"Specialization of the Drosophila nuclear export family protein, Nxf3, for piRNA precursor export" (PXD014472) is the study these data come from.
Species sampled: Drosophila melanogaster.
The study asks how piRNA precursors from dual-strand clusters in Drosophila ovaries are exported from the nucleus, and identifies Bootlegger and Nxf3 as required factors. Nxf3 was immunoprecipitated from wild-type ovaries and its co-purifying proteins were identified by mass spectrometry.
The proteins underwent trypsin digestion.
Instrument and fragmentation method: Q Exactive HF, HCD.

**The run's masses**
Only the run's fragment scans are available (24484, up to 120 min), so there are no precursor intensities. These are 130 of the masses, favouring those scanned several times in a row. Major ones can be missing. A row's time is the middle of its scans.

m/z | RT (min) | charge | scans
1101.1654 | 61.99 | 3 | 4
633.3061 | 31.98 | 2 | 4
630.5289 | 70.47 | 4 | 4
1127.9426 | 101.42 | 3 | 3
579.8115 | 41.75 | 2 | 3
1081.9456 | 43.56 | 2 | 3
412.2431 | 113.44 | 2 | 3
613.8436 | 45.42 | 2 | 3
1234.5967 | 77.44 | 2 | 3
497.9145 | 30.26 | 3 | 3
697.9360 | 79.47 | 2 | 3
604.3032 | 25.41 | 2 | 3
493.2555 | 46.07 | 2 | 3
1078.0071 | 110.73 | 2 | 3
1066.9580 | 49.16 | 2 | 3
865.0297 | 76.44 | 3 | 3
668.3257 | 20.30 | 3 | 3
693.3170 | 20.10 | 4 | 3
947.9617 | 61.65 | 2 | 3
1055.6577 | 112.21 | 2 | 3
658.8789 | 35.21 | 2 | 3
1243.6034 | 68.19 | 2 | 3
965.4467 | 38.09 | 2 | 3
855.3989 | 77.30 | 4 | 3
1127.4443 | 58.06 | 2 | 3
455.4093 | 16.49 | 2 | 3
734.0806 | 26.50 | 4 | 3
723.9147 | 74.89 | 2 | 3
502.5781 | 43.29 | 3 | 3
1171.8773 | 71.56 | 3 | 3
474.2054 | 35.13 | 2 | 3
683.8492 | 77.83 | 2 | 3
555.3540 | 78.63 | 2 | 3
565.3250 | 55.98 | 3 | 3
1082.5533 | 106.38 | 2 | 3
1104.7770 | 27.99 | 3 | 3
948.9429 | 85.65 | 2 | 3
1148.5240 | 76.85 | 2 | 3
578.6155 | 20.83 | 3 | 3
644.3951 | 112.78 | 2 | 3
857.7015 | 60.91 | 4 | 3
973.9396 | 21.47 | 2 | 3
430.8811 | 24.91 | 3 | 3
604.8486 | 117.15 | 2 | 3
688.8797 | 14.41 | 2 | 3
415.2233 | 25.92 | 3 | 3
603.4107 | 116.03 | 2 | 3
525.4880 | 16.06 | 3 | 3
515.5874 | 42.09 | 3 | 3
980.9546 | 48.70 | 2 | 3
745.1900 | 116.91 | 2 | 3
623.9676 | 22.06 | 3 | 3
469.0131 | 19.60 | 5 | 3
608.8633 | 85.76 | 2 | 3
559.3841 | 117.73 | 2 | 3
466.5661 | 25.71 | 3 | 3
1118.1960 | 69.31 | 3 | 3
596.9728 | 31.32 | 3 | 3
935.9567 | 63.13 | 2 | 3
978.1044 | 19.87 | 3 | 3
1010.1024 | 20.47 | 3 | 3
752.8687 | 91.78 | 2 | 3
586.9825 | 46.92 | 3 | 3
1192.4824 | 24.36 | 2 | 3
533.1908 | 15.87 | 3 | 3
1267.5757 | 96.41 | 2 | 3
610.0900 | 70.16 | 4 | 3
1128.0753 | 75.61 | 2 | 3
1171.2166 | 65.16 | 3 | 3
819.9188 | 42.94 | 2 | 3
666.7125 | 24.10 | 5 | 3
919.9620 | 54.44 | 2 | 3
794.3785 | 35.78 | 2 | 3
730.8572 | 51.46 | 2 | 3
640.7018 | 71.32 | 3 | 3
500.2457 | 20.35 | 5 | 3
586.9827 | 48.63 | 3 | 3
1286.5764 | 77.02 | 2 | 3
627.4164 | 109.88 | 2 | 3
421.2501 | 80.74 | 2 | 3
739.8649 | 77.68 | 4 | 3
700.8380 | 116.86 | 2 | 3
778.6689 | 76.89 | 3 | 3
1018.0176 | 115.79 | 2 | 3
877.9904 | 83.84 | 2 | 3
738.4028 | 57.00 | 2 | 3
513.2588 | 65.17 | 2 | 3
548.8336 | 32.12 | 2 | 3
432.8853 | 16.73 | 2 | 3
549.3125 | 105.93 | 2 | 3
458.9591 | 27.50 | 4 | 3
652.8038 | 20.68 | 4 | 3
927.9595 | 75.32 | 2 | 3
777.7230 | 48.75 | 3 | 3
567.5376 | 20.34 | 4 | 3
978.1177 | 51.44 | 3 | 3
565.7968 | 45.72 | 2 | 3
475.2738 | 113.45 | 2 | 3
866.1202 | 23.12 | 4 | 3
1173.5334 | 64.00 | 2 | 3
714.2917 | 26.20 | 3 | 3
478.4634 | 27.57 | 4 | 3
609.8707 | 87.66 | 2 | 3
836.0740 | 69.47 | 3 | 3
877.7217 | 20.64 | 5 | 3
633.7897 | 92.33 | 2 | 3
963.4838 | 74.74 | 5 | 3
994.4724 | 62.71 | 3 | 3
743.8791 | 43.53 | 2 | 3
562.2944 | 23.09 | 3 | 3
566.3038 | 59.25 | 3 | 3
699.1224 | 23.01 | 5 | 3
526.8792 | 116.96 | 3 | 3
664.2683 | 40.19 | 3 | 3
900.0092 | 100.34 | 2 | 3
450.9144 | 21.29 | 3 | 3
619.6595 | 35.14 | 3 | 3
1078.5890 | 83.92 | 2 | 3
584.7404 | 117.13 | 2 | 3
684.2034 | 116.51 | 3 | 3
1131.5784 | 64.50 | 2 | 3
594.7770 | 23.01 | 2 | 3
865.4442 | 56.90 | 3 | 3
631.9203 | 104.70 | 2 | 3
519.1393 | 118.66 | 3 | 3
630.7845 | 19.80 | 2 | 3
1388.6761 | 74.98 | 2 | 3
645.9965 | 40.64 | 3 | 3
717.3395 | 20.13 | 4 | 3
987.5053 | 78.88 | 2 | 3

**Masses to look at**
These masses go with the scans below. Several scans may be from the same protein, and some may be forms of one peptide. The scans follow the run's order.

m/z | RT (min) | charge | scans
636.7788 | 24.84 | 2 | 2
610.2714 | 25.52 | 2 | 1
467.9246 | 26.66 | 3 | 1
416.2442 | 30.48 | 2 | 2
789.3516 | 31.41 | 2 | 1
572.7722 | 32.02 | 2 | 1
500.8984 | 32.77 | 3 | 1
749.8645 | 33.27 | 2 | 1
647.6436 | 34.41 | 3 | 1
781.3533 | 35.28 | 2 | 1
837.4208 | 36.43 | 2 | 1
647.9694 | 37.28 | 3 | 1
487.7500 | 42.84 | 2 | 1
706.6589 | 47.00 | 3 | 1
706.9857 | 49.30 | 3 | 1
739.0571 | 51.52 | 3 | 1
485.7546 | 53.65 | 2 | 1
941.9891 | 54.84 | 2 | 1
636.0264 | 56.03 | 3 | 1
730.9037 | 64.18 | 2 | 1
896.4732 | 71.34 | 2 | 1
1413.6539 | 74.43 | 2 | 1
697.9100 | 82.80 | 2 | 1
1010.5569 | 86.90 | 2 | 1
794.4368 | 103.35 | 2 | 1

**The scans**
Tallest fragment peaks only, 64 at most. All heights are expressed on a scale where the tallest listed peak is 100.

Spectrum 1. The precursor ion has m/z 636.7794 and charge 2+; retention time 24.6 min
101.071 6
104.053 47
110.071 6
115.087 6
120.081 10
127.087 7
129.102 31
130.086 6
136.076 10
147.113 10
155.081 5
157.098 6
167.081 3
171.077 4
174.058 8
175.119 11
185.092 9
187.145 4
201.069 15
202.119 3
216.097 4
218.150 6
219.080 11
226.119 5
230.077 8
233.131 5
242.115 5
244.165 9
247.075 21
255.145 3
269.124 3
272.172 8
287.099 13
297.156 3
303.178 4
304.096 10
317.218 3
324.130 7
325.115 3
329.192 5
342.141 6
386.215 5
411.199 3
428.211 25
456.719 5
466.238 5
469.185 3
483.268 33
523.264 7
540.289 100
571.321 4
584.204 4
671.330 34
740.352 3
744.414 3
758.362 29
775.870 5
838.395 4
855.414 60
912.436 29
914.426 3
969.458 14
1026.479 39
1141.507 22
Peak labels: 104.053 = Imm-M, 127.087 = int(GP-CO), 155.081 = int(GP), 157.098 = int(PS-CO), 167.081 = int(PS-H2O), 175.119 = y(1), 185.092 = int(PS), 219.080 = a(2), 230.077 = int(N[Deamidated]GG), 242.115 = int(GPS), 247.075 = b(2), 255.145 = y(2)-NH3, 269.124 = int(GGGP), 272.172 = y(2), 287.099 = int(N[Deamidated]GGG), 304.096 = b(3), 329.192 = y(3), 386.215 = y(4), 428.211 = y(9)^2+, 456.719 = y(10)^2+, 466.238 = y(5)-NH3, 483.268 = y(5), 523.264 = y(6)-NH3, 540.289 = y(6), 671.330 = y(7), 740.352 = y(8)-H2O, 758.362 = y(8), 838.395 = y(9)-NH3, 855.414 = y(9), 912.436 = y(10), 969.458 = y(11), 1026.479 = y(12), 1141.507 = y(13)
Candidates:
* MN[Deamidated]GGGPSMGPGGPR [confident, 99%]
Protein: RNA helicase (DmRH5, Q8MZI3)

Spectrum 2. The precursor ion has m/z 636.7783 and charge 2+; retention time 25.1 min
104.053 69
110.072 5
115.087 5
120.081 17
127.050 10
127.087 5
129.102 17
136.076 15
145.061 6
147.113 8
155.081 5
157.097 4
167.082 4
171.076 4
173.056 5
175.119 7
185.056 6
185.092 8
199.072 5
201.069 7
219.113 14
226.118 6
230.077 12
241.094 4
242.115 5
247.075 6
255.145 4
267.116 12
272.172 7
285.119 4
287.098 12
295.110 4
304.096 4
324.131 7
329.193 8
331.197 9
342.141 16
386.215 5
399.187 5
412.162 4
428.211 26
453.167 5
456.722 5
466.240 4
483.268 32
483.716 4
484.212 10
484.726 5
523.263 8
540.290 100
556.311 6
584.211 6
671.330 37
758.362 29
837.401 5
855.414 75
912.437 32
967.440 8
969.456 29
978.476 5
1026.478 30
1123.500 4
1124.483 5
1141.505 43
Same precursor as scan 1. The peaks in common include scan 1's y(8), y(9), y(9)^2+, y(10), y(10)^2+, y(11), y(12) and y(13).
Peak labels: 104.053 = Imm-M, 127.087 = int(GP-CO), 145.061 = int(N[Deamidated]G-CO), 155.081 = int(GP), 157.097 = int(PS-CO), 167.082 = int(PS-H2O), 173.056 = int(N[Deamidated]G), 175.119 = y(1), 185.092 = int(PS), 230.077 = int(N[Deamidated]GG), 242.115 = int(GPS), 247.075 = b(2), 255.145 = y(2)-NH3, 272.172 = y(2), 287.098 = int(N[Deamidated]GGG), 304.096 = b(3), 329.193 = y(3), 386.215 = y(4), 428.211 = y(9)^2+, 456.722 = y(10)^2+, 466.240 = y(5)-NH3, 483.268 = y(5), 523.263 = y(6)-NH3, 540.290 = y(6), 584.211 = b(7)-H2O, 671.330 = y(7), 758.362 = y(8), 837.401 = y(9)-H2O, 855.414 = y(9), 912.437 = y(10), 969.456 = y(11), 1026.478 = y(12), 1123.500 = y(13)-H2O, 1124.483 = y(13)-NH3, 1141.505 = y(13)
Candidates:
* MN[Deamidated]GGGPSMGPGGPR [confident, 99%]
Protein: RNA helicase (DmRH5, Q8MZI3)

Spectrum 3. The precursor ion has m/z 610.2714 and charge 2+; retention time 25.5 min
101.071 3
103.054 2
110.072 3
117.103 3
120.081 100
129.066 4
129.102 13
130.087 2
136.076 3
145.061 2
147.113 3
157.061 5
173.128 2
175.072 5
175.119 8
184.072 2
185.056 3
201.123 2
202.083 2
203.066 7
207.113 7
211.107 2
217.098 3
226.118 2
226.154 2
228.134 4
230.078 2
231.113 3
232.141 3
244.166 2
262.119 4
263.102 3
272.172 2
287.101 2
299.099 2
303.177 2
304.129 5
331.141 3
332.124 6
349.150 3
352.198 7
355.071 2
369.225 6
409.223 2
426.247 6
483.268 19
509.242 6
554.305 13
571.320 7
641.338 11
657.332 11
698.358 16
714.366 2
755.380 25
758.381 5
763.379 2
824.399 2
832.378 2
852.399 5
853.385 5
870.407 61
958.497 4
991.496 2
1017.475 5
Peak labels: 101.071 = int(AG-CO), 120.081 = Imm-F, 129.066 = int(AG), 145.061 = int(GS), 175.072 = a(2), 175.119 = y(1), 184.072 = int(GGS-H2O), 185.056 = b(2)-H2O, 202.083 = int(GGS), 203.066 = b(2), 230.078 = int(N[Deamidated]GG), 263.102 = int(FN[Deamidated]), 272.172 = y(2), 332.124 = b(3)-H2O, 352.198 = y(3)-NH3, 369.225 = y(3), 409.223 = y(4)-NH3, 426.247 = y(4), 483.268 = y(5), 509.242 = y(11)^2+, 554.305 = y(6), 641.338 = y(7), 698.358 = y(8), 755.380 = y(9), 852.399 = y(10)-H2O, 853.385 = y(10)-NH3, 870.407 = y(10), 1017.475 = y(11)
Candidates:
* N[Deamidated]SFN[Deamidated]GGSAGGPPR [leaning, 75%]
* NSFN[Deamidated]GGSAGGPPR picked at isotope +1 [doubtful, 25%]
The extra dalton could be deamidation or an isotope peak.
Protein: RNA helicase (DmRH5, Q8MZI3)

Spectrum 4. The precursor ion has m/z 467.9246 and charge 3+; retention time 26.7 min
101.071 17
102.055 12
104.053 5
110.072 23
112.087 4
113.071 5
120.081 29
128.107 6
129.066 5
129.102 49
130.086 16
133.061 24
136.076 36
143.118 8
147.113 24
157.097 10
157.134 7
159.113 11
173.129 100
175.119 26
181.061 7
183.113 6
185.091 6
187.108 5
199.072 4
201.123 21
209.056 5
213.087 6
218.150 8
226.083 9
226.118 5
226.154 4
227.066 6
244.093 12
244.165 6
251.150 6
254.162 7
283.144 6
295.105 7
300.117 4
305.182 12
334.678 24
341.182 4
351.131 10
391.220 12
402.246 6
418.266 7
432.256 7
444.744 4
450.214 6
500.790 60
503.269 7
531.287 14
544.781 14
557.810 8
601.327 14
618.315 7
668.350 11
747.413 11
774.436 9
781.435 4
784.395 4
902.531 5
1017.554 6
Peak labels: 102.055 = Imm-E, 129.102 = y(1)-H2O, 130.086 = y(1)-NH3, 147.113 = y(1), 173.129 = a(2), 183.113 = b(2)-H2O, 201.123 = b(2), 218.150 = y(2), 300.117 = int(SPD), 305.182 = y(3), 341.182 = int(PDK), 418.266 = y(4), 557.810 = y(10)^2+, 601.327 = y(11)^2+, 774.436 = y(7), 902.531 = y(8), 1017.554 = y(9)
Candidates:
* TVSPDKNELLSAK [confident, 99%]
Protein: Importin subunit beta (Fs(2)Ket, O18388)

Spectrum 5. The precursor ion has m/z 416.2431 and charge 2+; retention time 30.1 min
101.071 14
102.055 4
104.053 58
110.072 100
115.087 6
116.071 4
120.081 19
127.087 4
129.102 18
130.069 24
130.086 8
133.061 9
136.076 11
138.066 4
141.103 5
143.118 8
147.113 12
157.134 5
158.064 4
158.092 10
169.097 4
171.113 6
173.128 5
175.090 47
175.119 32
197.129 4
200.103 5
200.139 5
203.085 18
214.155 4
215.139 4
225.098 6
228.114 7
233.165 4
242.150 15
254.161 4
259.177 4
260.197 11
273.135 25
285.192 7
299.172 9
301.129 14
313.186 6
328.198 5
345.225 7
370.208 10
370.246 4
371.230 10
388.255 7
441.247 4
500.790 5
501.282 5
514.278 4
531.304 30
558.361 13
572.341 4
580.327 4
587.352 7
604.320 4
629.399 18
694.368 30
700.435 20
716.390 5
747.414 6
Peak labels: 101.071 = Imm-Q, 104.053 = Imm-M, 129.102 = y(1)-H2O, 130.086 = y(1)-NH3, 147.113 = y(1), 175.090 = a(2), 200.103 = int(AAG), 203.085 = b(2), 242.150 = int(AGL), 260.197 = y(2), 299.172 = int(GLQ), 313.186 = int(AAGL), 370.208 = int(AGLQ), 370.246 = y(3)-H2O, 371.230 = y(3)-NH3, 388.255 = y(3), 558.361 = y(5), 629.399 = y(6), 700.435 = y(7)
Candidates:
* MAAGLQLK [confident, 99%]
Protein: Importin subunit beta (Fs(2)Ket, O18388)

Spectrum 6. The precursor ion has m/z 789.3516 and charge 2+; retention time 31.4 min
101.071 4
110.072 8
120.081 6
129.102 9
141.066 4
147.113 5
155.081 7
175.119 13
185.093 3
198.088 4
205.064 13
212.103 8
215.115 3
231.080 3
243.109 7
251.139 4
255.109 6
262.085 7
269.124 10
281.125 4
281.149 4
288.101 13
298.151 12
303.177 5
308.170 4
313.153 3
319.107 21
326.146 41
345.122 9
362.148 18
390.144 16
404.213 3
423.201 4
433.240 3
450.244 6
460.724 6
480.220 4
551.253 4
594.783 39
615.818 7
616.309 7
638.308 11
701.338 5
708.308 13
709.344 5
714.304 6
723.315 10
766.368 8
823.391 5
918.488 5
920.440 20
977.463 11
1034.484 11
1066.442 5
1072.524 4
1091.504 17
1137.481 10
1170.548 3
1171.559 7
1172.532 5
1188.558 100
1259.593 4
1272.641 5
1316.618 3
Peak labels: 101.071 = Imm-Q, 120.081 = Imm-F, 141.066 = b(2)-CH4SO, 155.081 = int(PG), 175.119 = y(1), 198.088 = b(3)-CH4SO, 205.064 = b(2), 212.103 = int(PGG), 243.109 = int(GGGA), 255.109 = b(4)-CH4SO, 262.085 = b(3), 269.124 = int(PGGG), 303.177 = y(2), 319.107 = b(4), 326.146 = b(5)-CH4SO, 362.148 = a(5), 390.144 = b(5), 423.201 = b(6)-CH4SO, 450.244 = y(3), 460.724 = y(9)^2+, 480.220 = b(7)-CH4SO, 594.783 = y(13)^2+, 638.308 = y(5), 709.344 = y(6), 766.368 = y(7), 823.391 = y(8), 920.440 = y(9), 977.463 = y(10), 1034.484 = y(11), 1091.504 = y(12), 1188.558 = y(13), 1259.593 = y(14), 1316.618 = y(15)
Candidates:
* M[Oxidation]GGGAPGGGPGGAGMFQR [confident, 99%]
Protein: RNA helicase (DmRH5, Q8MZI3)

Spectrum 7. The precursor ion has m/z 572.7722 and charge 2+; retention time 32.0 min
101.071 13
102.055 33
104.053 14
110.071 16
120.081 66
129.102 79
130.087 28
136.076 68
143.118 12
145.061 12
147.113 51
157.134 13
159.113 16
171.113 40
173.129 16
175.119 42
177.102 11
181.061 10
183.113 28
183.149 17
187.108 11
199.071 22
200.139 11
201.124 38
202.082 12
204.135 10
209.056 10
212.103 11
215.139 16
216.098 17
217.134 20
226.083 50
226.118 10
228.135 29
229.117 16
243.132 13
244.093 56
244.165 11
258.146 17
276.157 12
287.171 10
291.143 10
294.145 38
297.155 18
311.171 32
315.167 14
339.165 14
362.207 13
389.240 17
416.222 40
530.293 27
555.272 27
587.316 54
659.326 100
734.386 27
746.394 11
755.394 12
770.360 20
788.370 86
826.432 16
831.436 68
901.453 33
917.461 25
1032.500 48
Peak labels: 102.055 = a(1), 175.119 = y(1), 216.098 = a(2), 226.083 = b(2)-H2O, 244.093 = b(2), 339.165 = b(3)-H2O, 555.272 = y(4)-NH3, 659.326 = y(5), 770.360 = y(6)-H2O, 788.370 = y(6), 901.453 = y(7)
Candidates:
* ENIESPNWR [confident, 99%]
Protein: Importin subunit beta (Fs(2)Ket, O18388)
Further peaks fit a co-eluting peptide: LGGSPFGPAGTGK, 2+, precursor 573.30. Ions: 147.113 = y(1), 171.113 = b(2), 204.135 = y(2), 228.135 = b(3), 315.167 = b(4), 530.293 = y(6), 587.316 = y(7), 734.386 = y(8), 831.436 = y(9)

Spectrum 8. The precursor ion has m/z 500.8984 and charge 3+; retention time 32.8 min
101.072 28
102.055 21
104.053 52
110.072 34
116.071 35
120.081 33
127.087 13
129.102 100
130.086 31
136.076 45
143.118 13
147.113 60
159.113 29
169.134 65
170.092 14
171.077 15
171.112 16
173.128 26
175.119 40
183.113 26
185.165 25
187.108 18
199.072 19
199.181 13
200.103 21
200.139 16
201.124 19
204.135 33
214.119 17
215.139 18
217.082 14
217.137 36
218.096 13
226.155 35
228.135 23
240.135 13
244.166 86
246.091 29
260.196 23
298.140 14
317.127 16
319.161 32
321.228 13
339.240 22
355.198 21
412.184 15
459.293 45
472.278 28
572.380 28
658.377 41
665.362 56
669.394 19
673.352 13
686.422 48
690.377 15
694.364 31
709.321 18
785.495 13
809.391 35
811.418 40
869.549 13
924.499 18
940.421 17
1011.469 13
Peak labels: 104.053 = Imm-M, 136.076 = Imm-Y, 175.119 = y(1), 217.137 = a(2), 694.364 = y(6), 809.391 = y(7), 1011.469 = y(9)
Candidates:
* LMNMAMN[Deamidated]GGYNKR [leaning, 80%]
Protein: RNA helicase (DmRH5, Q8MZI3), if the peptide is right

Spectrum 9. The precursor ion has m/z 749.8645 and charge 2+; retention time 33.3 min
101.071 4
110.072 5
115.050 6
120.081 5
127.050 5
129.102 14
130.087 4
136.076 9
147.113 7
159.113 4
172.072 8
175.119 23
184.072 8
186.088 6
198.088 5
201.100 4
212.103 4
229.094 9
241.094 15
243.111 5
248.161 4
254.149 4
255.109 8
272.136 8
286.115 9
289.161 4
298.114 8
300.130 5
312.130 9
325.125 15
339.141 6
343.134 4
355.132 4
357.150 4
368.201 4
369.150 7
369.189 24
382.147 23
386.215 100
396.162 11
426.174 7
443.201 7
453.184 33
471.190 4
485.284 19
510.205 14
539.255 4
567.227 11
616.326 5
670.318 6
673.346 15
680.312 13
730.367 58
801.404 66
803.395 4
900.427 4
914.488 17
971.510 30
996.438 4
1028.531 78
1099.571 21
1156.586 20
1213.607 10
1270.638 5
Peak labels: 115.050 = b(2), 172.072 = b(3), 175.119 = y(1), 186.088 = int(GGA), 201.100 = a(4), 212.103 = int(PN), 229.094 = b(4), 243.111 = int(GGGA), 272.136 = y(2)-NH3, 286.115 = b(5), 289.161 = y(2), 325.125 = b(6)-H2O, 343.134 = b(6), 368.201 = y(3)-H2O, 369.189 = y(3)-NH3, 382.147 = b(7)-H2O, 386.215 = y(3), 443.201 = a(8), 453.184 = b(8)-H2O, 471.190 = b(8), 485.284 = y(4), 510.205 = b(9)-H2O, 567.227 = b(10)-H2O, 616.326 = y(5), 673.346 = y(6), 680.312 = b(11)-H2O, 730.367 = y(7), 801.404 = y(8), 914.488 = y(9), 971.510 = y(10), 996.438 = b(15)-H2O, 1028.531 = y(11), 1099.571 = y(12), 1156.586 = y(13), 1213.607 = y(14), 1270.638 = y(15)
Candidates:
* GGGGGGGAGGLAGGMVPNR [confident, 99%]
Protein: RNA helicase (DmRH5, Q8MZI3)

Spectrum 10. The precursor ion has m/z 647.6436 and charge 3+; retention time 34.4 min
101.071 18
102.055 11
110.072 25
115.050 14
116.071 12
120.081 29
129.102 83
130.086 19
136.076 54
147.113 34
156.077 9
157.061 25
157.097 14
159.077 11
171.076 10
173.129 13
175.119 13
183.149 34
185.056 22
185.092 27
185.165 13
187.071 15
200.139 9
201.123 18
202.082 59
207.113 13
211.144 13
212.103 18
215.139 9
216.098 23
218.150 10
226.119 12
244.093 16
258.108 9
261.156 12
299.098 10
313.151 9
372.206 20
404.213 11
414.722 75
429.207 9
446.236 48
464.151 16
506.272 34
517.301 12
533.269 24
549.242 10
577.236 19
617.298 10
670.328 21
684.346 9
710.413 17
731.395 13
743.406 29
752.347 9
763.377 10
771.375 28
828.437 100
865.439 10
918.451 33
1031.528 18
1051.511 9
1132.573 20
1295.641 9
Peak labels: 110.072 = Imm-H, 120.081 = Imm-F, 129.102 = y(1)-H2O, 130.086 = y(1)-NH3, 136.076 = Imm-Y, 147.113 = y(1), 185.056 = b(2)-NH3, 202.082 = b(2), 261.156 = y(2), 299.098 = b(3)-NH3, 429.207 = y(4)-NH3, 446.236 = y(4), 533.269 = y(5), 670.328 = y(6), 771.375 = y(7), 918.451 = y(8), 1031.528 = y(9), 1132.573 = y(10), 1295.641 = y(11)
Candidates:
* SNNTGTAYTLFTHSNANK [confident, 99%]
Protein: RNA helicase (DmRH5, Q8MZI3)

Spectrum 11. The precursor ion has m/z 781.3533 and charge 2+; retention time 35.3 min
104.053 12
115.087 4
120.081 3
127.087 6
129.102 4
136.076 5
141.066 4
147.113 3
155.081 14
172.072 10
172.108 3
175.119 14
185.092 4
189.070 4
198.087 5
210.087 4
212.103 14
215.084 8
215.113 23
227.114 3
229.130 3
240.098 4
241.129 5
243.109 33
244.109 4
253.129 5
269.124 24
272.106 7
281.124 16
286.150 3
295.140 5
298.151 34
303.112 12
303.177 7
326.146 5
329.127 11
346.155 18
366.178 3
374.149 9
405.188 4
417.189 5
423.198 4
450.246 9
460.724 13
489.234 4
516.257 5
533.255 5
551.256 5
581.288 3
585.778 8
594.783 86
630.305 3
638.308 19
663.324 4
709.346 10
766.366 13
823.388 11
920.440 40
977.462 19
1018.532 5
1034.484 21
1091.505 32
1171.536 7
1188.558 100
Against scan 6, the neutral mass is about 16.00 Da lighter. The peaks in common include scan 6's y(8), y(9), y(9)^2+, y(10), y(11), y(12), y(13) and y(13)^2+. Shifted by that mass: scan 6's b(2) to 189.070, b(4) to 303.112, b(5) to 374.149.
Peak labels: 104.053 = Imm-M, 120.081 = Imm-F, 127.087 = int(PG-CO), 155.081 = int(PG), 172.072 = int(GGG), 175.119 = y(1), 189.070 = b(2), 212.103 = int(PGG), 243.109 = int(GGGA), 269.124 = int(PGGG), 286.150 = y(2)-NH3, 303.112 = b(4), 303.177 = y(2), 346.155 = a(5), 366.178 = int(PGGGP), 374.149 = b(5), 423.198 = int(PGGGPG), 450.246 = y(3), 460.724 = y(9)^2+, 489.234 = y(10)^2+, 581.288 = y(4), 594.783 = y(13)^2+, 630.305 = y(14)^2+, 638.308 = y(5), 709.346 = y(6), 766.366 = y(7), 823.388 = y(8), 920.440 = y(9), 977.462 = y(10), 1034.484 = y(11), 1091.505 = y(12), 1171.536 = y(13)-NH3, 1188.558 = y(13)
Candidates:
* MGGGAPGGGPGGAGMFQR [confident, 99%]
Protein: RNA helicase (DmRH5, Q8MZI3)

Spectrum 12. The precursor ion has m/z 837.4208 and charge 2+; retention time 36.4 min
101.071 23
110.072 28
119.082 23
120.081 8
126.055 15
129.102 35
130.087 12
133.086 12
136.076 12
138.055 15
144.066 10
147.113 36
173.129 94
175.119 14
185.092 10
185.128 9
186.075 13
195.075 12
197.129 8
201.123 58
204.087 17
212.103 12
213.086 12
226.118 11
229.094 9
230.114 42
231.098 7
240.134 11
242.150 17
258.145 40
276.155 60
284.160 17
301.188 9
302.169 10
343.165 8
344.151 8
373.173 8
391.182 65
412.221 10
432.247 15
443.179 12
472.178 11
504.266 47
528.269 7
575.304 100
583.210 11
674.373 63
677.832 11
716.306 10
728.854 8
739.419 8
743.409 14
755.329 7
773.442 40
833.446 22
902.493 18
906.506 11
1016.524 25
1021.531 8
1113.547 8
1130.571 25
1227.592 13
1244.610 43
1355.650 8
Peak labels: 101.071 = Imm-Q, 129.102 = y(1)-H2O, 130.087 = y(1)-NH3, 147.113 = y(1), 173.129 = a(2), 185.128 = int(AL), 201.123 = b(2), 212.103 = int(TQ-H2O), 229.094 = int(NN), 230.114 = int(TQ), 258.145 = y(2)-H2O, 276.155 = y(2), 284.160 = b(3)-H2O, 302.169 = b(3), 373.173 = y(3)-H2O, 391.182 = y(3), 412.221 = b(4)-H2O, 472.178 = int(NNNE), 504.266 = y(4), 575.304 = y(5), 674.373 = y(6), 677.832 = y(12)-H2O^2+, 728.854 = y(13)-NH3^2+, 755.329 = b(7)-NH3, 773.442 = y(7), 1016.524 = y(9), 1113.547 = y(10)-NH3, 1130.571 = y(10), 1227.592 = y(11)-NH3, 1244.610 = y(11), 1355.650 = y(12)-NH3
Candidates:
* SLTQNNNEVVALDEK [confident, 99%]
Protein: ubiquitinyl hydrolase 1 (Usp10, Q9W0L7)

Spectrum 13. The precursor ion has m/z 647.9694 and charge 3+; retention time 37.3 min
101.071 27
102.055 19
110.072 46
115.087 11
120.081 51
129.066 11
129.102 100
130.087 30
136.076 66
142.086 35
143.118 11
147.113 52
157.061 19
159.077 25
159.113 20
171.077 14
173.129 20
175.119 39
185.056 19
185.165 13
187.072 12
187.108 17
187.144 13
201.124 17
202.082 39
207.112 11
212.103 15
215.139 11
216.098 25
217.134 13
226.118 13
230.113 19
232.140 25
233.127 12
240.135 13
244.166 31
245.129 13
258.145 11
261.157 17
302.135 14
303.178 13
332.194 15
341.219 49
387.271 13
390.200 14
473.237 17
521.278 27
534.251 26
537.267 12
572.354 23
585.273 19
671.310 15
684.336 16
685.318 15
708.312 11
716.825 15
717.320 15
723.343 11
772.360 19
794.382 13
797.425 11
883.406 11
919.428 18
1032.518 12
Compared with scan 10, this peptide measures about 0.98 Da heavier. Recurring here: that scan's b(2), y(1) and y(2). Moved by the same mass: scan 10's y(5) to 534.251, y(6) to 671.310, y(7) to 772.360, y(8) to 919.428, y(9) to 1032.518.
Peak labels: 110.072 = Imm-H, 120.081 = Imm-F, 129.102 = y(1)-H2O, 130.087 = y(1)-NH3, 136.076 = Imm-Y, 147.113 = y(1), 185.056 = b(2)-NH3, 202.082 = b(2), 212.103 = int(GTA-H2O), 230.113 = int(GTA), 261.157 = y(2), 332.194 = y(3), 534.251 = y(5), 671.310 = y(6), 684.336 = y(12)^2+, 772.360 = y(7), 919.428 = y(8), 1032.518 = y(9)
Candidates:
* SNNTGTAYTLFTHSN[Deamidated]ANK [fairly confident, 95%]
Protein: RNA helicase (DmRH5, Q8MZI3)

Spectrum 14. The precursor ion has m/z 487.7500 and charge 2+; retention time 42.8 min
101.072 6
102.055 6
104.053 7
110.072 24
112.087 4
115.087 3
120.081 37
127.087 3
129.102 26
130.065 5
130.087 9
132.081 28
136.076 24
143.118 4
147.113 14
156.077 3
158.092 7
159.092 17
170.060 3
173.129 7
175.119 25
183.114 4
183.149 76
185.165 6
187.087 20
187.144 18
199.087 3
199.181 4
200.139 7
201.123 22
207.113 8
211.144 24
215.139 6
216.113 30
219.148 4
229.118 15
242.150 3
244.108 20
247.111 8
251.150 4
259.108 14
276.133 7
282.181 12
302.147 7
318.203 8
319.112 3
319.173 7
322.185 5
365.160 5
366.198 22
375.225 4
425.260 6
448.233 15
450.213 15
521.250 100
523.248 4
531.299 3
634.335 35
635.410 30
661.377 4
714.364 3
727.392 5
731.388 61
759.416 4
Peak labels: 104.053 = Imm-M, 112.087 = Imm-R-NH3, 158.092 = y(1)-NH3, 159.092 = Imm-W, 175.119 = y(1), 216.113 = a(2), 244.108 = b(2), 282.181 = int(PIA), 302.147 = y(3)-NH3, 319.173 = y(3), 366.198 = y(7)^2+, 450.213 = y(4), 521.250 = y(5), 634.335 = y(6), 714.364 = y(7)-NH3, 731.388 = y(7)
Candidates:
* GWPIAMSGR [confident, 99%]
Protein: RNA helicase (DmRH5, Q8MZI3)

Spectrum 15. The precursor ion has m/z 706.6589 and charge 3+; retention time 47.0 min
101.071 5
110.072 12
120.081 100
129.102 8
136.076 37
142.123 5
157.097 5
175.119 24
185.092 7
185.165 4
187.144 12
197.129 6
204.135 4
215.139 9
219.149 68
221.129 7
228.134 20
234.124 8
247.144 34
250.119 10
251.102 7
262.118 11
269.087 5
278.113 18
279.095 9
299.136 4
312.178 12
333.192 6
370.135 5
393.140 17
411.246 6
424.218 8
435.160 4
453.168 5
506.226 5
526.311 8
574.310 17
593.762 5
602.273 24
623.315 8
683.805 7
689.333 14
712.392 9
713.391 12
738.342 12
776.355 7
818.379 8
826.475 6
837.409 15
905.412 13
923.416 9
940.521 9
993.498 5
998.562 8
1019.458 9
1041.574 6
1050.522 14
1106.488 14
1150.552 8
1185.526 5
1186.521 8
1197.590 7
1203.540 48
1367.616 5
Peak labels: 110.072 = Imm-H, 120.081 = Imm-F, 136.076 = Imm-Y, 157.097 = int(PS-CO), 175.119 = y(1), 185.092 = int(PS), 219.149 = a(2), 228.134 = int(IN), 247.144 = b(2), 250.119 = int(NY-CO), 251.102 = int(YD-CO), 278.113 = int(NY), 279.095 = int(YD), 299.136 = int(PSN), 312.178 = y(2), 393.140 = int(NYD), 411.246 = y(3), 506.226 = int(INYD), 574.310 = y(4), 593.762 = y(10)-NH3^2+, 602.273 = y(10)^2+, 683.805 = y(11)^2+, 689.333 = y(5), 818.379 = y(6), 905.412 = y(7), 1019.458 = y(8), 1106.488 = y(9), 1185.526 = y(10)-H2O, 1186.521 = y(10)-NH3, 1203.540 = y(10)
Candidates:
* FVINYDYPSNSEDYVHR [confident, 99%]
Protein: RNA helicase (DmRH5, Q8MZI3)

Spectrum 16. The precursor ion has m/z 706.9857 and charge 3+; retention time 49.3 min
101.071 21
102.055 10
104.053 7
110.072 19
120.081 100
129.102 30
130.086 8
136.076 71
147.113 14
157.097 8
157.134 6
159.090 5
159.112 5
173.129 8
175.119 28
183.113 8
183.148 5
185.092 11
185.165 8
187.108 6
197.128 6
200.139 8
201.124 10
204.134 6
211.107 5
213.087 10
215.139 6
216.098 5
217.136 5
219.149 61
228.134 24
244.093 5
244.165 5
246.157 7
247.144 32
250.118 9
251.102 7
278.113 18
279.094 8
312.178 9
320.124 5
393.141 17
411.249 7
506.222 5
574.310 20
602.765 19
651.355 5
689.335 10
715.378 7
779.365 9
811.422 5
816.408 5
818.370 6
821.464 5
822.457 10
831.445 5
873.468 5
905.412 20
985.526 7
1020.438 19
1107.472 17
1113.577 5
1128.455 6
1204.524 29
Relative to scan 15, the neutral mass is about 0.98 Da heavier. Recurring here: that scan's b(2), y(1), y(2), y(3), y(4), y(5) and y(7). Moved by the same mass, divided by the ion's charge: that scan's y(8) to 1020.438, y(9) to 1107.472, y(10) to 1204.524, y(10)^2+ to 602.765.
Peak labels: 102.055 = Imm-E, 110.072 = Imm-H, 120.081 = Imm-F, 136.076 = Imm-Y, 157.097 = int(PS-CO), 175.119 = y(1), 185.092 = int(PS), 200.139 = int(IN-CO), 219.149 = a(2), 228.134 = int(IN), 247.144 = b(2), 250.118 = int(NY-CO), 278.113 = int(NY), 312.178 = y(2), 393.141 = int(NYD), 411.249 = y(3), 506.222 = int(INYD), 574.310 = y(4), 602.765 = y(10)^2+, 689.335 = y(5), 905.412 = y(7), 1020.438 = y(8), 1107.472 = y(9), 1204.524 = y(10)
Candidates:
* FVINYDYPSN[Deamidated]SEDYVHR [confident, 99%]
Protein: RNA helicase (DmRH5, Q8MZI3)

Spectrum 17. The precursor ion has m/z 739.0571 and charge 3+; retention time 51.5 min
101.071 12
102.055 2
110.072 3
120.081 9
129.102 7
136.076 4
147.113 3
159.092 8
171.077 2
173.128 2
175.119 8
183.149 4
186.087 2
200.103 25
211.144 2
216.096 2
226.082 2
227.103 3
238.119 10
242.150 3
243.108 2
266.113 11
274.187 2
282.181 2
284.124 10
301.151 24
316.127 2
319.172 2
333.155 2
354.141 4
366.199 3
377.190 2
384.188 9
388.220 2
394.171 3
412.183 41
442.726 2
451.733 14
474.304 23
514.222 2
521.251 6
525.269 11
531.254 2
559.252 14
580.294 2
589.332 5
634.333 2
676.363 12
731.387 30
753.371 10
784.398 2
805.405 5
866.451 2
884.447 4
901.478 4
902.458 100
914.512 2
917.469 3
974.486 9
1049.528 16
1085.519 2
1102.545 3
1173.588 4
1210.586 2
Relative to scan 14, this peptide measures about 1240.66 Da heavier. Recurring here: that scan's y(1), y(3), y(5), y(6), y(7) and y(7)^2+.
Peak labels: 101.071 = a(1), 120.081 = Imm-F, 159.092 = Imm-W, 175.119 = y(1), 186.087 = b(2), 282.181 = int(PIA), 316.127 = b(3)-NH3, 319.172 = y(3), 333.155 = b(3), 366.199 = y(7)^2+, 521.251 = y(5), 634.333 = y(6), 731.387 = y(7), 784.398 = b(8)-NH3, 914.512 = b(9), 917.469 = y(8), 974.486 = y(9), 1085.519 = y(10)-NH3, 1102.545 = y(10), 1173.588 = y(11)
Candidates:
* QGFAKPTAIQAQGWPIAMSGR [confident, 99%]
Protein: RNA helicase (DmRH5, Q8MZI3)

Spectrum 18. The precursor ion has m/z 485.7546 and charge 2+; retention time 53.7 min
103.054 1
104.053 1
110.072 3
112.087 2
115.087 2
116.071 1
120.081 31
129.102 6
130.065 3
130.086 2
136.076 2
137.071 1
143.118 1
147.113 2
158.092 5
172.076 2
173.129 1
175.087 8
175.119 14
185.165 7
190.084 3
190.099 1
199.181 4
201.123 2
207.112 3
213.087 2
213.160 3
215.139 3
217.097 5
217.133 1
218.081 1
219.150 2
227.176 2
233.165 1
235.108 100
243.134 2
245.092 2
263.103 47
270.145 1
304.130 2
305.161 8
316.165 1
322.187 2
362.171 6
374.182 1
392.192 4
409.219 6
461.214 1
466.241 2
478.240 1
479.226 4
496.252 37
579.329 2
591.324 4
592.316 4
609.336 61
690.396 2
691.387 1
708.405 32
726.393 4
Peak labels: 112.087 = Imm-R-NH3, 120.081 = Imm-F, 158.092 = y(1)-NH3, 173.129 = int(LS-CO), 175.119 = y(1), 185.165 = int(VL-CO), 201.123 = int(LS), 213.160 = int(VL), 235.108 = a(2), 245.092 = b(2)-H2O, 263.103 = b(2), 305.161 = y(2)-NH3, 322.187 = y(2), 362.171 = b(3), 392.192 = y(3)-NH3, 409.219 = y(3), 478.240 = y(4)-H2O, 479.226 = y(4)-NH3, 496.252 = y(4), 591.324 = y(5)-H2O, 609.336 = y(5), 690.396 = y(6)-H2O, 708.405 = y(6)
Candidates:
* DFVLSSFR [confident, 99%]
Protein: RNA helicase (DmRH5, Q8MZI3)

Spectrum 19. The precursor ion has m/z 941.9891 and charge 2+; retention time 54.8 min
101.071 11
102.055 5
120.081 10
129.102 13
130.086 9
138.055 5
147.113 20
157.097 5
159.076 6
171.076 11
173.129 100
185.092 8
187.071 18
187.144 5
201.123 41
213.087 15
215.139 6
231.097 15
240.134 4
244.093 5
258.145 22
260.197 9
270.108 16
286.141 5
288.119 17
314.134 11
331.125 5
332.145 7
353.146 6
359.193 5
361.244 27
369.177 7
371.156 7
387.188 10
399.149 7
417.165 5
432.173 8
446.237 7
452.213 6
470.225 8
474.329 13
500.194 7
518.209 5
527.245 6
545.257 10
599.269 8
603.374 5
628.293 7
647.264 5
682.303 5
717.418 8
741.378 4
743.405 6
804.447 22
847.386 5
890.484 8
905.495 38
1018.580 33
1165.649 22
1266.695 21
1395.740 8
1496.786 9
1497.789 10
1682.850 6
Peak labels: 102.055 = Imm-E, 120.081 = Imm-F, 129.102 = y(1)-H2O, 130.086 = y(1)-NH3, 147.113 = y(1), 157.097 = int(VG), 159.076 = int(GE-CO), 173.129 = a(2), 187.071 = int(GE), 187.144 = int(LT-CO), 201.123 = b(2), 213.087 = int(ET-H2O), 215.139 = int(LT), 231.097 = int(ET), 240.134 = b(3)-H2O, 244.093 = int(NE), 258.145 = b(3), 260.197 = y(2), 270.108 = int(GET-H2O), 286.141 = int(VGE), 288.119 = int(GET), 314.134 = int(TET-H2O), 331.125 = int(SNE), 332.145 = int(TET), 359.193 = a(4), 361.244 = y(3), 369.177 = b(4)-H2O, 387.188 = b(4), 417.165 = int(GETE), 432.173 = int(TSNE), 470.225 = b(5)-H2O, 474.329 = y(4), 599.269 = b(6)-H2O, 603.374 = y(5), 717.418 = y(6), 804.447 = y(7), 847.386 = b(8)-H2O, 905.495 = y(8), 1018.580 = y(9), 1165.649 = y(10), 1266.695 = y(11), 1395.740 = y(12), 1496.786 = y(13), 1497.789 = y(13) isotope, 1682.850 = y(15)
Candidates:
* TVGETETFLTSNEITIK [confident, 99%]
Protein: RNA helicase (DmRH5, Q8MZI3)

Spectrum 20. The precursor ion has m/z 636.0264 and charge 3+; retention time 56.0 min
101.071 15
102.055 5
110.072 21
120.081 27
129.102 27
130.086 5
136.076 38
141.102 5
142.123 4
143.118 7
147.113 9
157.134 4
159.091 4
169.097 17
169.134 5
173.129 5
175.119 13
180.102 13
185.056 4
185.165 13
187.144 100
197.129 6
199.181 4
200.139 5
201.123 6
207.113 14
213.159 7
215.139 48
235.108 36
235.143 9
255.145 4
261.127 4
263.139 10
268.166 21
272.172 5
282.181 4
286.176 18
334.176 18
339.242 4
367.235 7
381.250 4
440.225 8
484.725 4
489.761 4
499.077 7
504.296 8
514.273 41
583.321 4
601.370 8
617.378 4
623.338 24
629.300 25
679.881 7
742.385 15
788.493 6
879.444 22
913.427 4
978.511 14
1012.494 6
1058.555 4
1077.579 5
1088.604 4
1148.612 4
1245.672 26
Peak labels: 101.071 = Imm-Q, 110.072 = Imm-H, 136.076 = Imm-Y, 141.102 = int(PA-CO), 169.097 = int(PA), 175.119 = y(1), 185.165 = int(VL-CO), 187.144 = a(2), 197.129 = b(2)-H2O, 207.113 = int(AY-CO), 213.159 = int(VL), 215.139 = b(2), 235.108 = int(AY), 235.143 = int(YV-CO), 255.145 = y(2)-NH3, 263.139 = int(YV), 268.166 = b(3)-H2O, 272.172 = y(2), 282.181 = int(LPA), 286.176 = b(3), 334.176 = int(AYV), 367.235 = int(PAVV), 381.250 = int(VLPA), 440.225 = y(7)^2+, 489.761 = y(8)^2+, 504.296 = int(PAVVH), 514.273 = y(4), 617.378 = int(PAVVHI), 623.338 = y(11)^2+, 629.300 = y(5), 679.881 = y(12)^2+, 742.385 = y(6), 879.444 = y(7), 978.511 = y(8), 1077.579 = y(9), 1148.612 = y(10), 1245.672 = y(11)
Candidates:
* TLAYVLPAVVHIN[Deamidated]NQPR [confident, 98%]
Protein: RNA helicase (DmRH5, Q8MZI3)

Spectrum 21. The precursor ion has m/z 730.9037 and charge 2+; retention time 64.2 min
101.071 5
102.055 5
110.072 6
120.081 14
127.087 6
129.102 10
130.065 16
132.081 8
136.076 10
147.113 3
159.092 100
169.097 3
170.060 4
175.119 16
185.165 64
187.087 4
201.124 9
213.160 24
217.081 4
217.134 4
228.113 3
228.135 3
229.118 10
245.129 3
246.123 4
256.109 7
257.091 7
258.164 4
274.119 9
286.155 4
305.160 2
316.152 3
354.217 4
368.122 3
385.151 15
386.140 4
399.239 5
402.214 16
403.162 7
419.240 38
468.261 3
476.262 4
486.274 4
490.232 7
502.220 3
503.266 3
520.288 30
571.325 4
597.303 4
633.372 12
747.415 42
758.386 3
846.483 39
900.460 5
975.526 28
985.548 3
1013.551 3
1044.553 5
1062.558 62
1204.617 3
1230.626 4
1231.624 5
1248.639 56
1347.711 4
Peak labels: 102.055 = Imm-E, 120.081 = Imm-F, 159.092 = Imm-W, 175.119 = y(1), 185.165 = a(2), 201.124 = int(EV-CO), 213.160 = b(2), 217.081 = int(SE), 217.134 = int(PF-CO), 228.135 = int(NL), 229.118 = int(EV), 245.129 = int(PF), 246.123 = int(WS-CO), 256.109 = int(WS-H2O), 274.119 = int(WS), 286.155 = int(VW), 305.160 = y(2)-NH3, 316.152 = int(SEV), 385.151 = int(WSE-H2O), 399.239 = b(3), 402.214 = y(3)-NH3, 403.162 = int(WSE), 419.240 = y(3), 468.261 = b(4)-H2O, 486.274 = b(4), 503.266 = y(4)-NH3, 520.288 = y(4), 597.303 = b(5)-H2O, 633.372 = y(5), 747.415 = y(6), 846.483 = y(7), 975.526 = y(8), 1044.553 = y(9)-H2O, 1062.558 = y(9), 1230.626 = y(10)-H2O, 1231.624 = y(10)-H2O isotope, 1248.639 = y(10), 1347.711 = y(11)
Candidates:
* IVWSEVNLTPFR [confident, 99%]
Protein: RNA helicase (DmRH5, Q8MZI3)

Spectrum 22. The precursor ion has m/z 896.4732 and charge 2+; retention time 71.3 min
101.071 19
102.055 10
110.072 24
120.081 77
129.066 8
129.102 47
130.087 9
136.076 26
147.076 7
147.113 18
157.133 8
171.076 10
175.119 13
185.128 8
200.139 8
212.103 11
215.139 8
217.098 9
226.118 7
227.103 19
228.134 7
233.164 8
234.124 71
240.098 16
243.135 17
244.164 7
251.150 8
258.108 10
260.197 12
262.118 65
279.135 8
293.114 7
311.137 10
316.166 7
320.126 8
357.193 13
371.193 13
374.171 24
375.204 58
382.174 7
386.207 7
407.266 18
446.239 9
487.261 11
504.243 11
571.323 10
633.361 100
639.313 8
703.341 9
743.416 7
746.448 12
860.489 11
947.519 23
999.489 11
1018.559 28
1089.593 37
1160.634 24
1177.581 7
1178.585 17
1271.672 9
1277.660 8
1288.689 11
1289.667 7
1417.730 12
Peak labels: 101.071 = Imm-Q, 102.055 = Imm-E, 120.081 = Imm-F, 129.102 = y(1)-H2O, 130.087 = y(1)-NH3, 147.113 = y(1), 200.139 = int(NL-CO), 215.139 = int(LE-CO), 227.103 = int(PE), 228.134 = int(NL), 234.124 = a(2), 240.098 = int(EQ-H2O), 243.135 = int(LE), 258.108 = int(EQ), 260.197 = y(2), 262.118 = b(2), 357.193 = b(3)-H2O, 371.193 = int(LEQ), 374.171 = int(PEF), 375.204 = b(3), 386.207 = int(ASNL), 407.266 = y(3), 504.243 = b(4), 633.361 = y(5), 703.341 = b(6), 746.448 = y(6), 860.489 = y(7), 947.519 = y(8), 1018.559 = y(9), 1089.593 = y(10), 1160.634 = y(11), 1271.672 = y(12)-NH3, 1288.689 = y(12), 1417.730 = y(13)
Candidates:
* NFLEQAAASNLPEFLK [confident, 99%]
Protein: Importin subunit beta (Fs(2)Ket, O18388)

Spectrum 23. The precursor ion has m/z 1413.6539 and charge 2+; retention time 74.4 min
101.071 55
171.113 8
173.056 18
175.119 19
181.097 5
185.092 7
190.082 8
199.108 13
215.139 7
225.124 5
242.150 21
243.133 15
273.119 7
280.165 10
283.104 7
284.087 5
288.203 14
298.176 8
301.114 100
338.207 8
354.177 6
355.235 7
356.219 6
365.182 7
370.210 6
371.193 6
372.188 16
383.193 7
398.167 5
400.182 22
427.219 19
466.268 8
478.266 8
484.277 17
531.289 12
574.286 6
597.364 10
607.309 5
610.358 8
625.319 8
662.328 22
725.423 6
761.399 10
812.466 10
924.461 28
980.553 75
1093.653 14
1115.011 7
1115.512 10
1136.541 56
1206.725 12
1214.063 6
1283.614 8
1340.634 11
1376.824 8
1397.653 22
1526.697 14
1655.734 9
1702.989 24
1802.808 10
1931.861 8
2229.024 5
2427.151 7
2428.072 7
Peak labels: 101.071 = Imm-Q, 171.113 = int(PT-CO), 173.056 = b(2), 175.119 = y(1), 181.097 = int(PT-H2O), 185.092 = int(PS), 199.108 = int(PT), 215.139 = int(IE-CO), 225.124 = int(IE-H2O), 243.133 = int(IE), 273.119 = a(3), 280.165 = int(VPT-H2O), 283.104 = b(3)-H2O, 284.087 = b(3)-NH3, 288.203 = y(2), 298.176 = int(VPT), 301.114 = b(3), 372.188 = a(4), 383.193 = int(PTPS), 400.182 = b(4), 427.219 = int(PSIE), 531.289 = y(4), 574.286 = int(PSIEF), 625.319 = int(PTPSIE), 662.328 = y(5), 761.399 = y(6), 924.461 = y(7), 1115.011 = y(19)^2+, 1115.512 = y(19)^2+ isotope, 1136.541 = y(9), 1214.063 = y(21)^2+, 1283.614 = y(10), 1340.634 = y(11), 1397.653 = y(12), 1526.697 = y(13), 1655.734 = y(14), 1802.808 = y(15), 1931.861 = y(16), 2229.024 = y(19)
Candidates:
* GDQVPTPSIEFEEGGFPDYVMNEIR [confident, 99%]
Protein: RNA helicase (DmRH5, Q8MZI3)

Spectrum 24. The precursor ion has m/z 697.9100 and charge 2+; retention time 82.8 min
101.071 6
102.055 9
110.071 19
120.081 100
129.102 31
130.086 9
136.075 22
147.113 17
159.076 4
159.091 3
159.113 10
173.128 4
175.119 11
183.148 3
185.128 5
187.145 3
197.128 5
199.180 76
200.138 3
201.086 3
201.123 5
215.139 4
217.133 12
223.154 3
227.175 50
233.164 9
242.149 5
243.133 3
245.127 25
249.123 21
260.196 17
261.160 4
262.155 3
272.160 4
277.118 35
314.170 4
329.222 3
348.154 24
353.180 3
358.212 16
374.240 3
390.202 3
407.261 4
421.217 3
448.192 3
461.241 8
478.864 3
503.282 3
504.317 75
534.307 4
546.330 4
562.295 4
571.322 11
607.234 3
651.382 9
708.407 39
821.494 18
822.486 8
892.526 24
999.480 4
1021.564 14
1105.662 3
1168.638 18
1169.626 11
Peak labels: 102.055 = Imm-E, 120.081 = Imm-F, 129.102 = y(1)-H2O, 130.086 = y(1)-NH3, 147.113 = y(1), 185.128 = int(AI), 199.180 = a(2), 201.086 = int(EA), 217.133 = int(FP-CO), 227.175 = b(2), 233.164 = int(LF-CO), 242.149 = int(AIG), 245.127 = int(FP), 249.123 = int(FE-CO), 260.196 = y(2), 261.160 = int(LF), 277.118 = int(FE), 314.170 = int(EAI), 348.154 = int(FEA), 358.212 = int(PFL), 374.240 = b(3), 390.202 = int(LFE), 407.261 = y(3), 461.241 = int(LFEA), 503.282 = b(4), 504.317 = y(4), 651.382 = y(5), 708.407 = y(6), 821.494 = y(7), 892.526 = y(8), 1021.564 = y(9), 1168.638 = y(10)
Candidates:
* LLFEAIGFPFLK [confident, 99%]
Protein: Neurochondrin homolog (Neurochondrin, Q9VI25)

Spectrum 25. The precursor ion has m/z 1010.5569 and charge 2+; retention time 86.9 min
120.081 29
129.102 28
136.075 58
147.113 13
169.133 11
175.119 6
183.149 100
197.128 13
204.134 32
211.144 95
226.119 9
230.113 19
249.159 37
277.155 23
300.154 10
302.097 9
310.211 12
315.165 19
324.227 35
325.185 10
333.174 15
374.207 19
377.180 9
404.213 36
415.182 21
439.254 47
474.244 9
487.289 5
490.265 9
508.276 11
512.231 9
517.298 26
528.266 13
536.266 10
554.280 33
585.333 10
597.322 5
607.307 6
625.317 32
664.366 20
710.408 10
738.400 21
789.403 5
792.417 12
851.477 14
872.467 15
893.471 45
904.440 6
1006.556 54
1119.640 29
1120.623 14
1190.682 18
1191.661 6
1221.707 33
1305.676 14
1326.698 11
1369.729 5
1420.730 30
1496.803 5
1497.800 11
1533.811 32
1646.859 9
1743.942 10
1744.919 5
Peak labels: 120.081 = Imm-F, 129.102 = y(1)-H2O, 136.075 = Imm-Y, 147.113 = y(1), 183.149 = int(PL-CO), 204.134 = y(2), 211.144 = int(PL), 230.113 = int(TQ), 249.159 = a(2), 277.155 = b(2), 300.154 = int(DAI), 302.097 = int(DDA), 315.165 = y(3)-H2O, 324.227 = int(PLL), 333.174 = y(3), 374.207 = b(3), 377.180 = int(TQF), 404.213 = y(4), 415.182 = int(LDDA), 439.254 = int(PLLD), 487.289 = b(4), 490.265 = int(ITQF), 517.298 = y(5), 554.280 = int(PLLDD), 625.317 = int(PLLDDA), 664.366 = y(6), 792.417 = y(7), 872.467 = y(16)^2+, 893.471 = y(8), 1006.556 = y(9), 1119.640 = y(10), 1190.682 = y(11), 1420.730 = y(13), 1533.811 = y(14), 1743.942 = y(16)
Candidates:
* LYPLLDDAIITQFLAEGK [confident, 99%]
Protein: Importin subunit beta (Fs(2)Ket, O18388)

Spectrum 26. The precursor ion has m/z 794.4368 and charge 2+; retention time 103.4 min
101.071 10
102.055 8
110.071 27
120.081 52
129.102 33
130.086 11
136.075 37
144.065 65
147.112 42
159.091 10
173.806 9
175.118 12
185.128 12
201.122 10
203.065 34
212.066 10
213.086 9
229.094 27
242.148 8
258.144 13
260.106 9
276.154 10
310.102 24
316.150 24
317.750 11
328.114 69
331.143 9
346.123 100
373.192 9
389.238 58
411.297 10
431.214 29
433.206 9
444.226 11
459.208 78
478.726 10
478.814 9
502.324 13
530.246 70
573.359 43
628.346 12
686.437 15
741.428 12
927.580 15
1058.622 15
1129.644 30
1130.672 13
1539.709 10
Peak labels: 101.071 = Imm-Q, 102.055 = Imm-E, 129.102 = y(1)-H2O, 130.086 = y(1)-NH3, 144.065 = b(1), 147.112 = y(1), 185.128 = int(IA), 203.065 = int(SD), 213.086 = b(2)-H2O, 242.148 = int(QL), 258.144 = y(2)-H2O, 260.106 = int(MQ), 276.154 = y(2), 316.150 = int(SDI), 328.114 = b(3)-H2O, 331.143 = int(AMQ), 346.123 = b(3), 373.192 = int(MQL), 389.238 = y(3), 411.297 = int(LIAI), 431.214 = a(4), 444.226 = int(IAMQ), 459.208 = b(4), 502.324 = y(4), 530.246 = b(5), 573.359 = y(5), 686.437 = y(6), 927.580 = y(8), 1058.622 = y(9), 1129.644 = y(10)
Candidates:
* [Acetyl]-TSDIAMQLIAILEK [confident, 99%]
Protein: Importin subunit beta (Fs(2)Ket, O18388)

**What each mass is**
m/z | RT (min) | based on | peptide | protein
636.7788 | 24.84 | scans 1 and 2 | MN[Deamidated]GGGPSMGPGGPR | DmRH5
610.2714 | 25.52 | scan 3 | N[Deamidated]SFN[Deamidated]GGSAGGPPR (uncertain) | DmRH5
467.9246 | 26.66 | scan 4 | TVSPDKNELLSAK | Fs(2)Ket
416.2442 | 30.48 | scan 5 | MAAGLQLK | Fs(2)Ket
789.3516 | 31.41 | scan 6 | M[Oxidation]GGGAPGGGPGGAGMFQR | DmRH5
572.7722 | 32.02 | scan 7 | ENIESPNWR | Fs(2)Ket
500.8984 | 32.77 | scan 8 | LMNMAMN[Deamidated]GGYNKR (uncertain) | DmRH5, if the peptide is right
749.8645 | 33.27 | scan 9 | GGGGGGGAGGLAGGMVPNR | DmRH5
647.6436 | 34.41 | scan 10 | SNNTGTAYTLFTHSNANK | DmRH5
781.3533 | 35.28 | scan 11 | MGGGAPGGGPGGAGMFQR | DmRH5
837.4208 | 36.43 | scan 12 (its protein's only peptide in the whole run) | SLTQNNNEVVALDEK | Usp10 (rests on one peptide)
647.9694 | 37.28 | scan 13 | SNNTGTAYTLFTHSN[Deamidated]ANK | DmRH5
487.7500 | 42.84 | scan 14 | GWPIAMSGR | DmRH5
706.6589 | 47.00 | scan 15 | FVINYDYPSNSEDYVHR | DmRH5
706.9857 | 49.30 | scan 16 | FVINYDYPSN[Deamidated]SEDYVHR | DmRH5
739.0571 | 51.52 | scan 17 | QGFAKPTAIQAQGWPIAMSGR | DmRH5
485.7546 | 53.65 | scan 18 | DFVLSSFR | DmRH5
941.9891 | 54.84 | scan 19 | TVGETETFLTSNEITIK | DmRH5
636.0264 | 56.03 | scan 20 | TLAYVLPAVVHIN[Deamidated]NQPR | DmRH5
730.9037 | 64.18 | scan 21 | IVWSEVNLTPFR | DmRH5
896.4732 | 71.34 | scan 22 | NFLEQAAASNLPEFLK | Fs(2)Ket
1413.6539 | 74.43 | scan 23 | GDQVPTPSIEFEEGGFPDYVMNEIR | DmRH5
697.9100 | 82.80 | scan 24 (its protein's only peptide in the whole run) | LLFEAIGFPFLK | Neurochondrin (rests on one peptide)
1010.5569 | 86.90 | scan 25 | LYPLLDDAIITQFLAEGK | Fs(2)Ket
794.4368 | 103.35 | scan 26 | [Acetyl]-TSDIAMQLIAILEK | Fs(2)Ket

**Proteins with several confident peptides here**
- Scans 1, 2, 3, 6, 9, 10, 11, 13, 14, 15, 16, 17, 18, 19, 20, 21 and 23: 13 peptides of RNA helicase (DmRH5, Q8MZI3). These scans cover residues 12-48, 70-83, 107-118, 132-173, 175-195, 208-224, 444-451, 475-491, 498-515 and 590-602 of its 818 residues. Scan 8 may belong here too.
- Scans 4, 5, 7, 22, 25 and 26: 6 peptides of Importin subunit beta (Fs(2)Ket, O18388). These scans cover residues 2-44, 61-68, 379-387 and 839-856 of its 884 residues.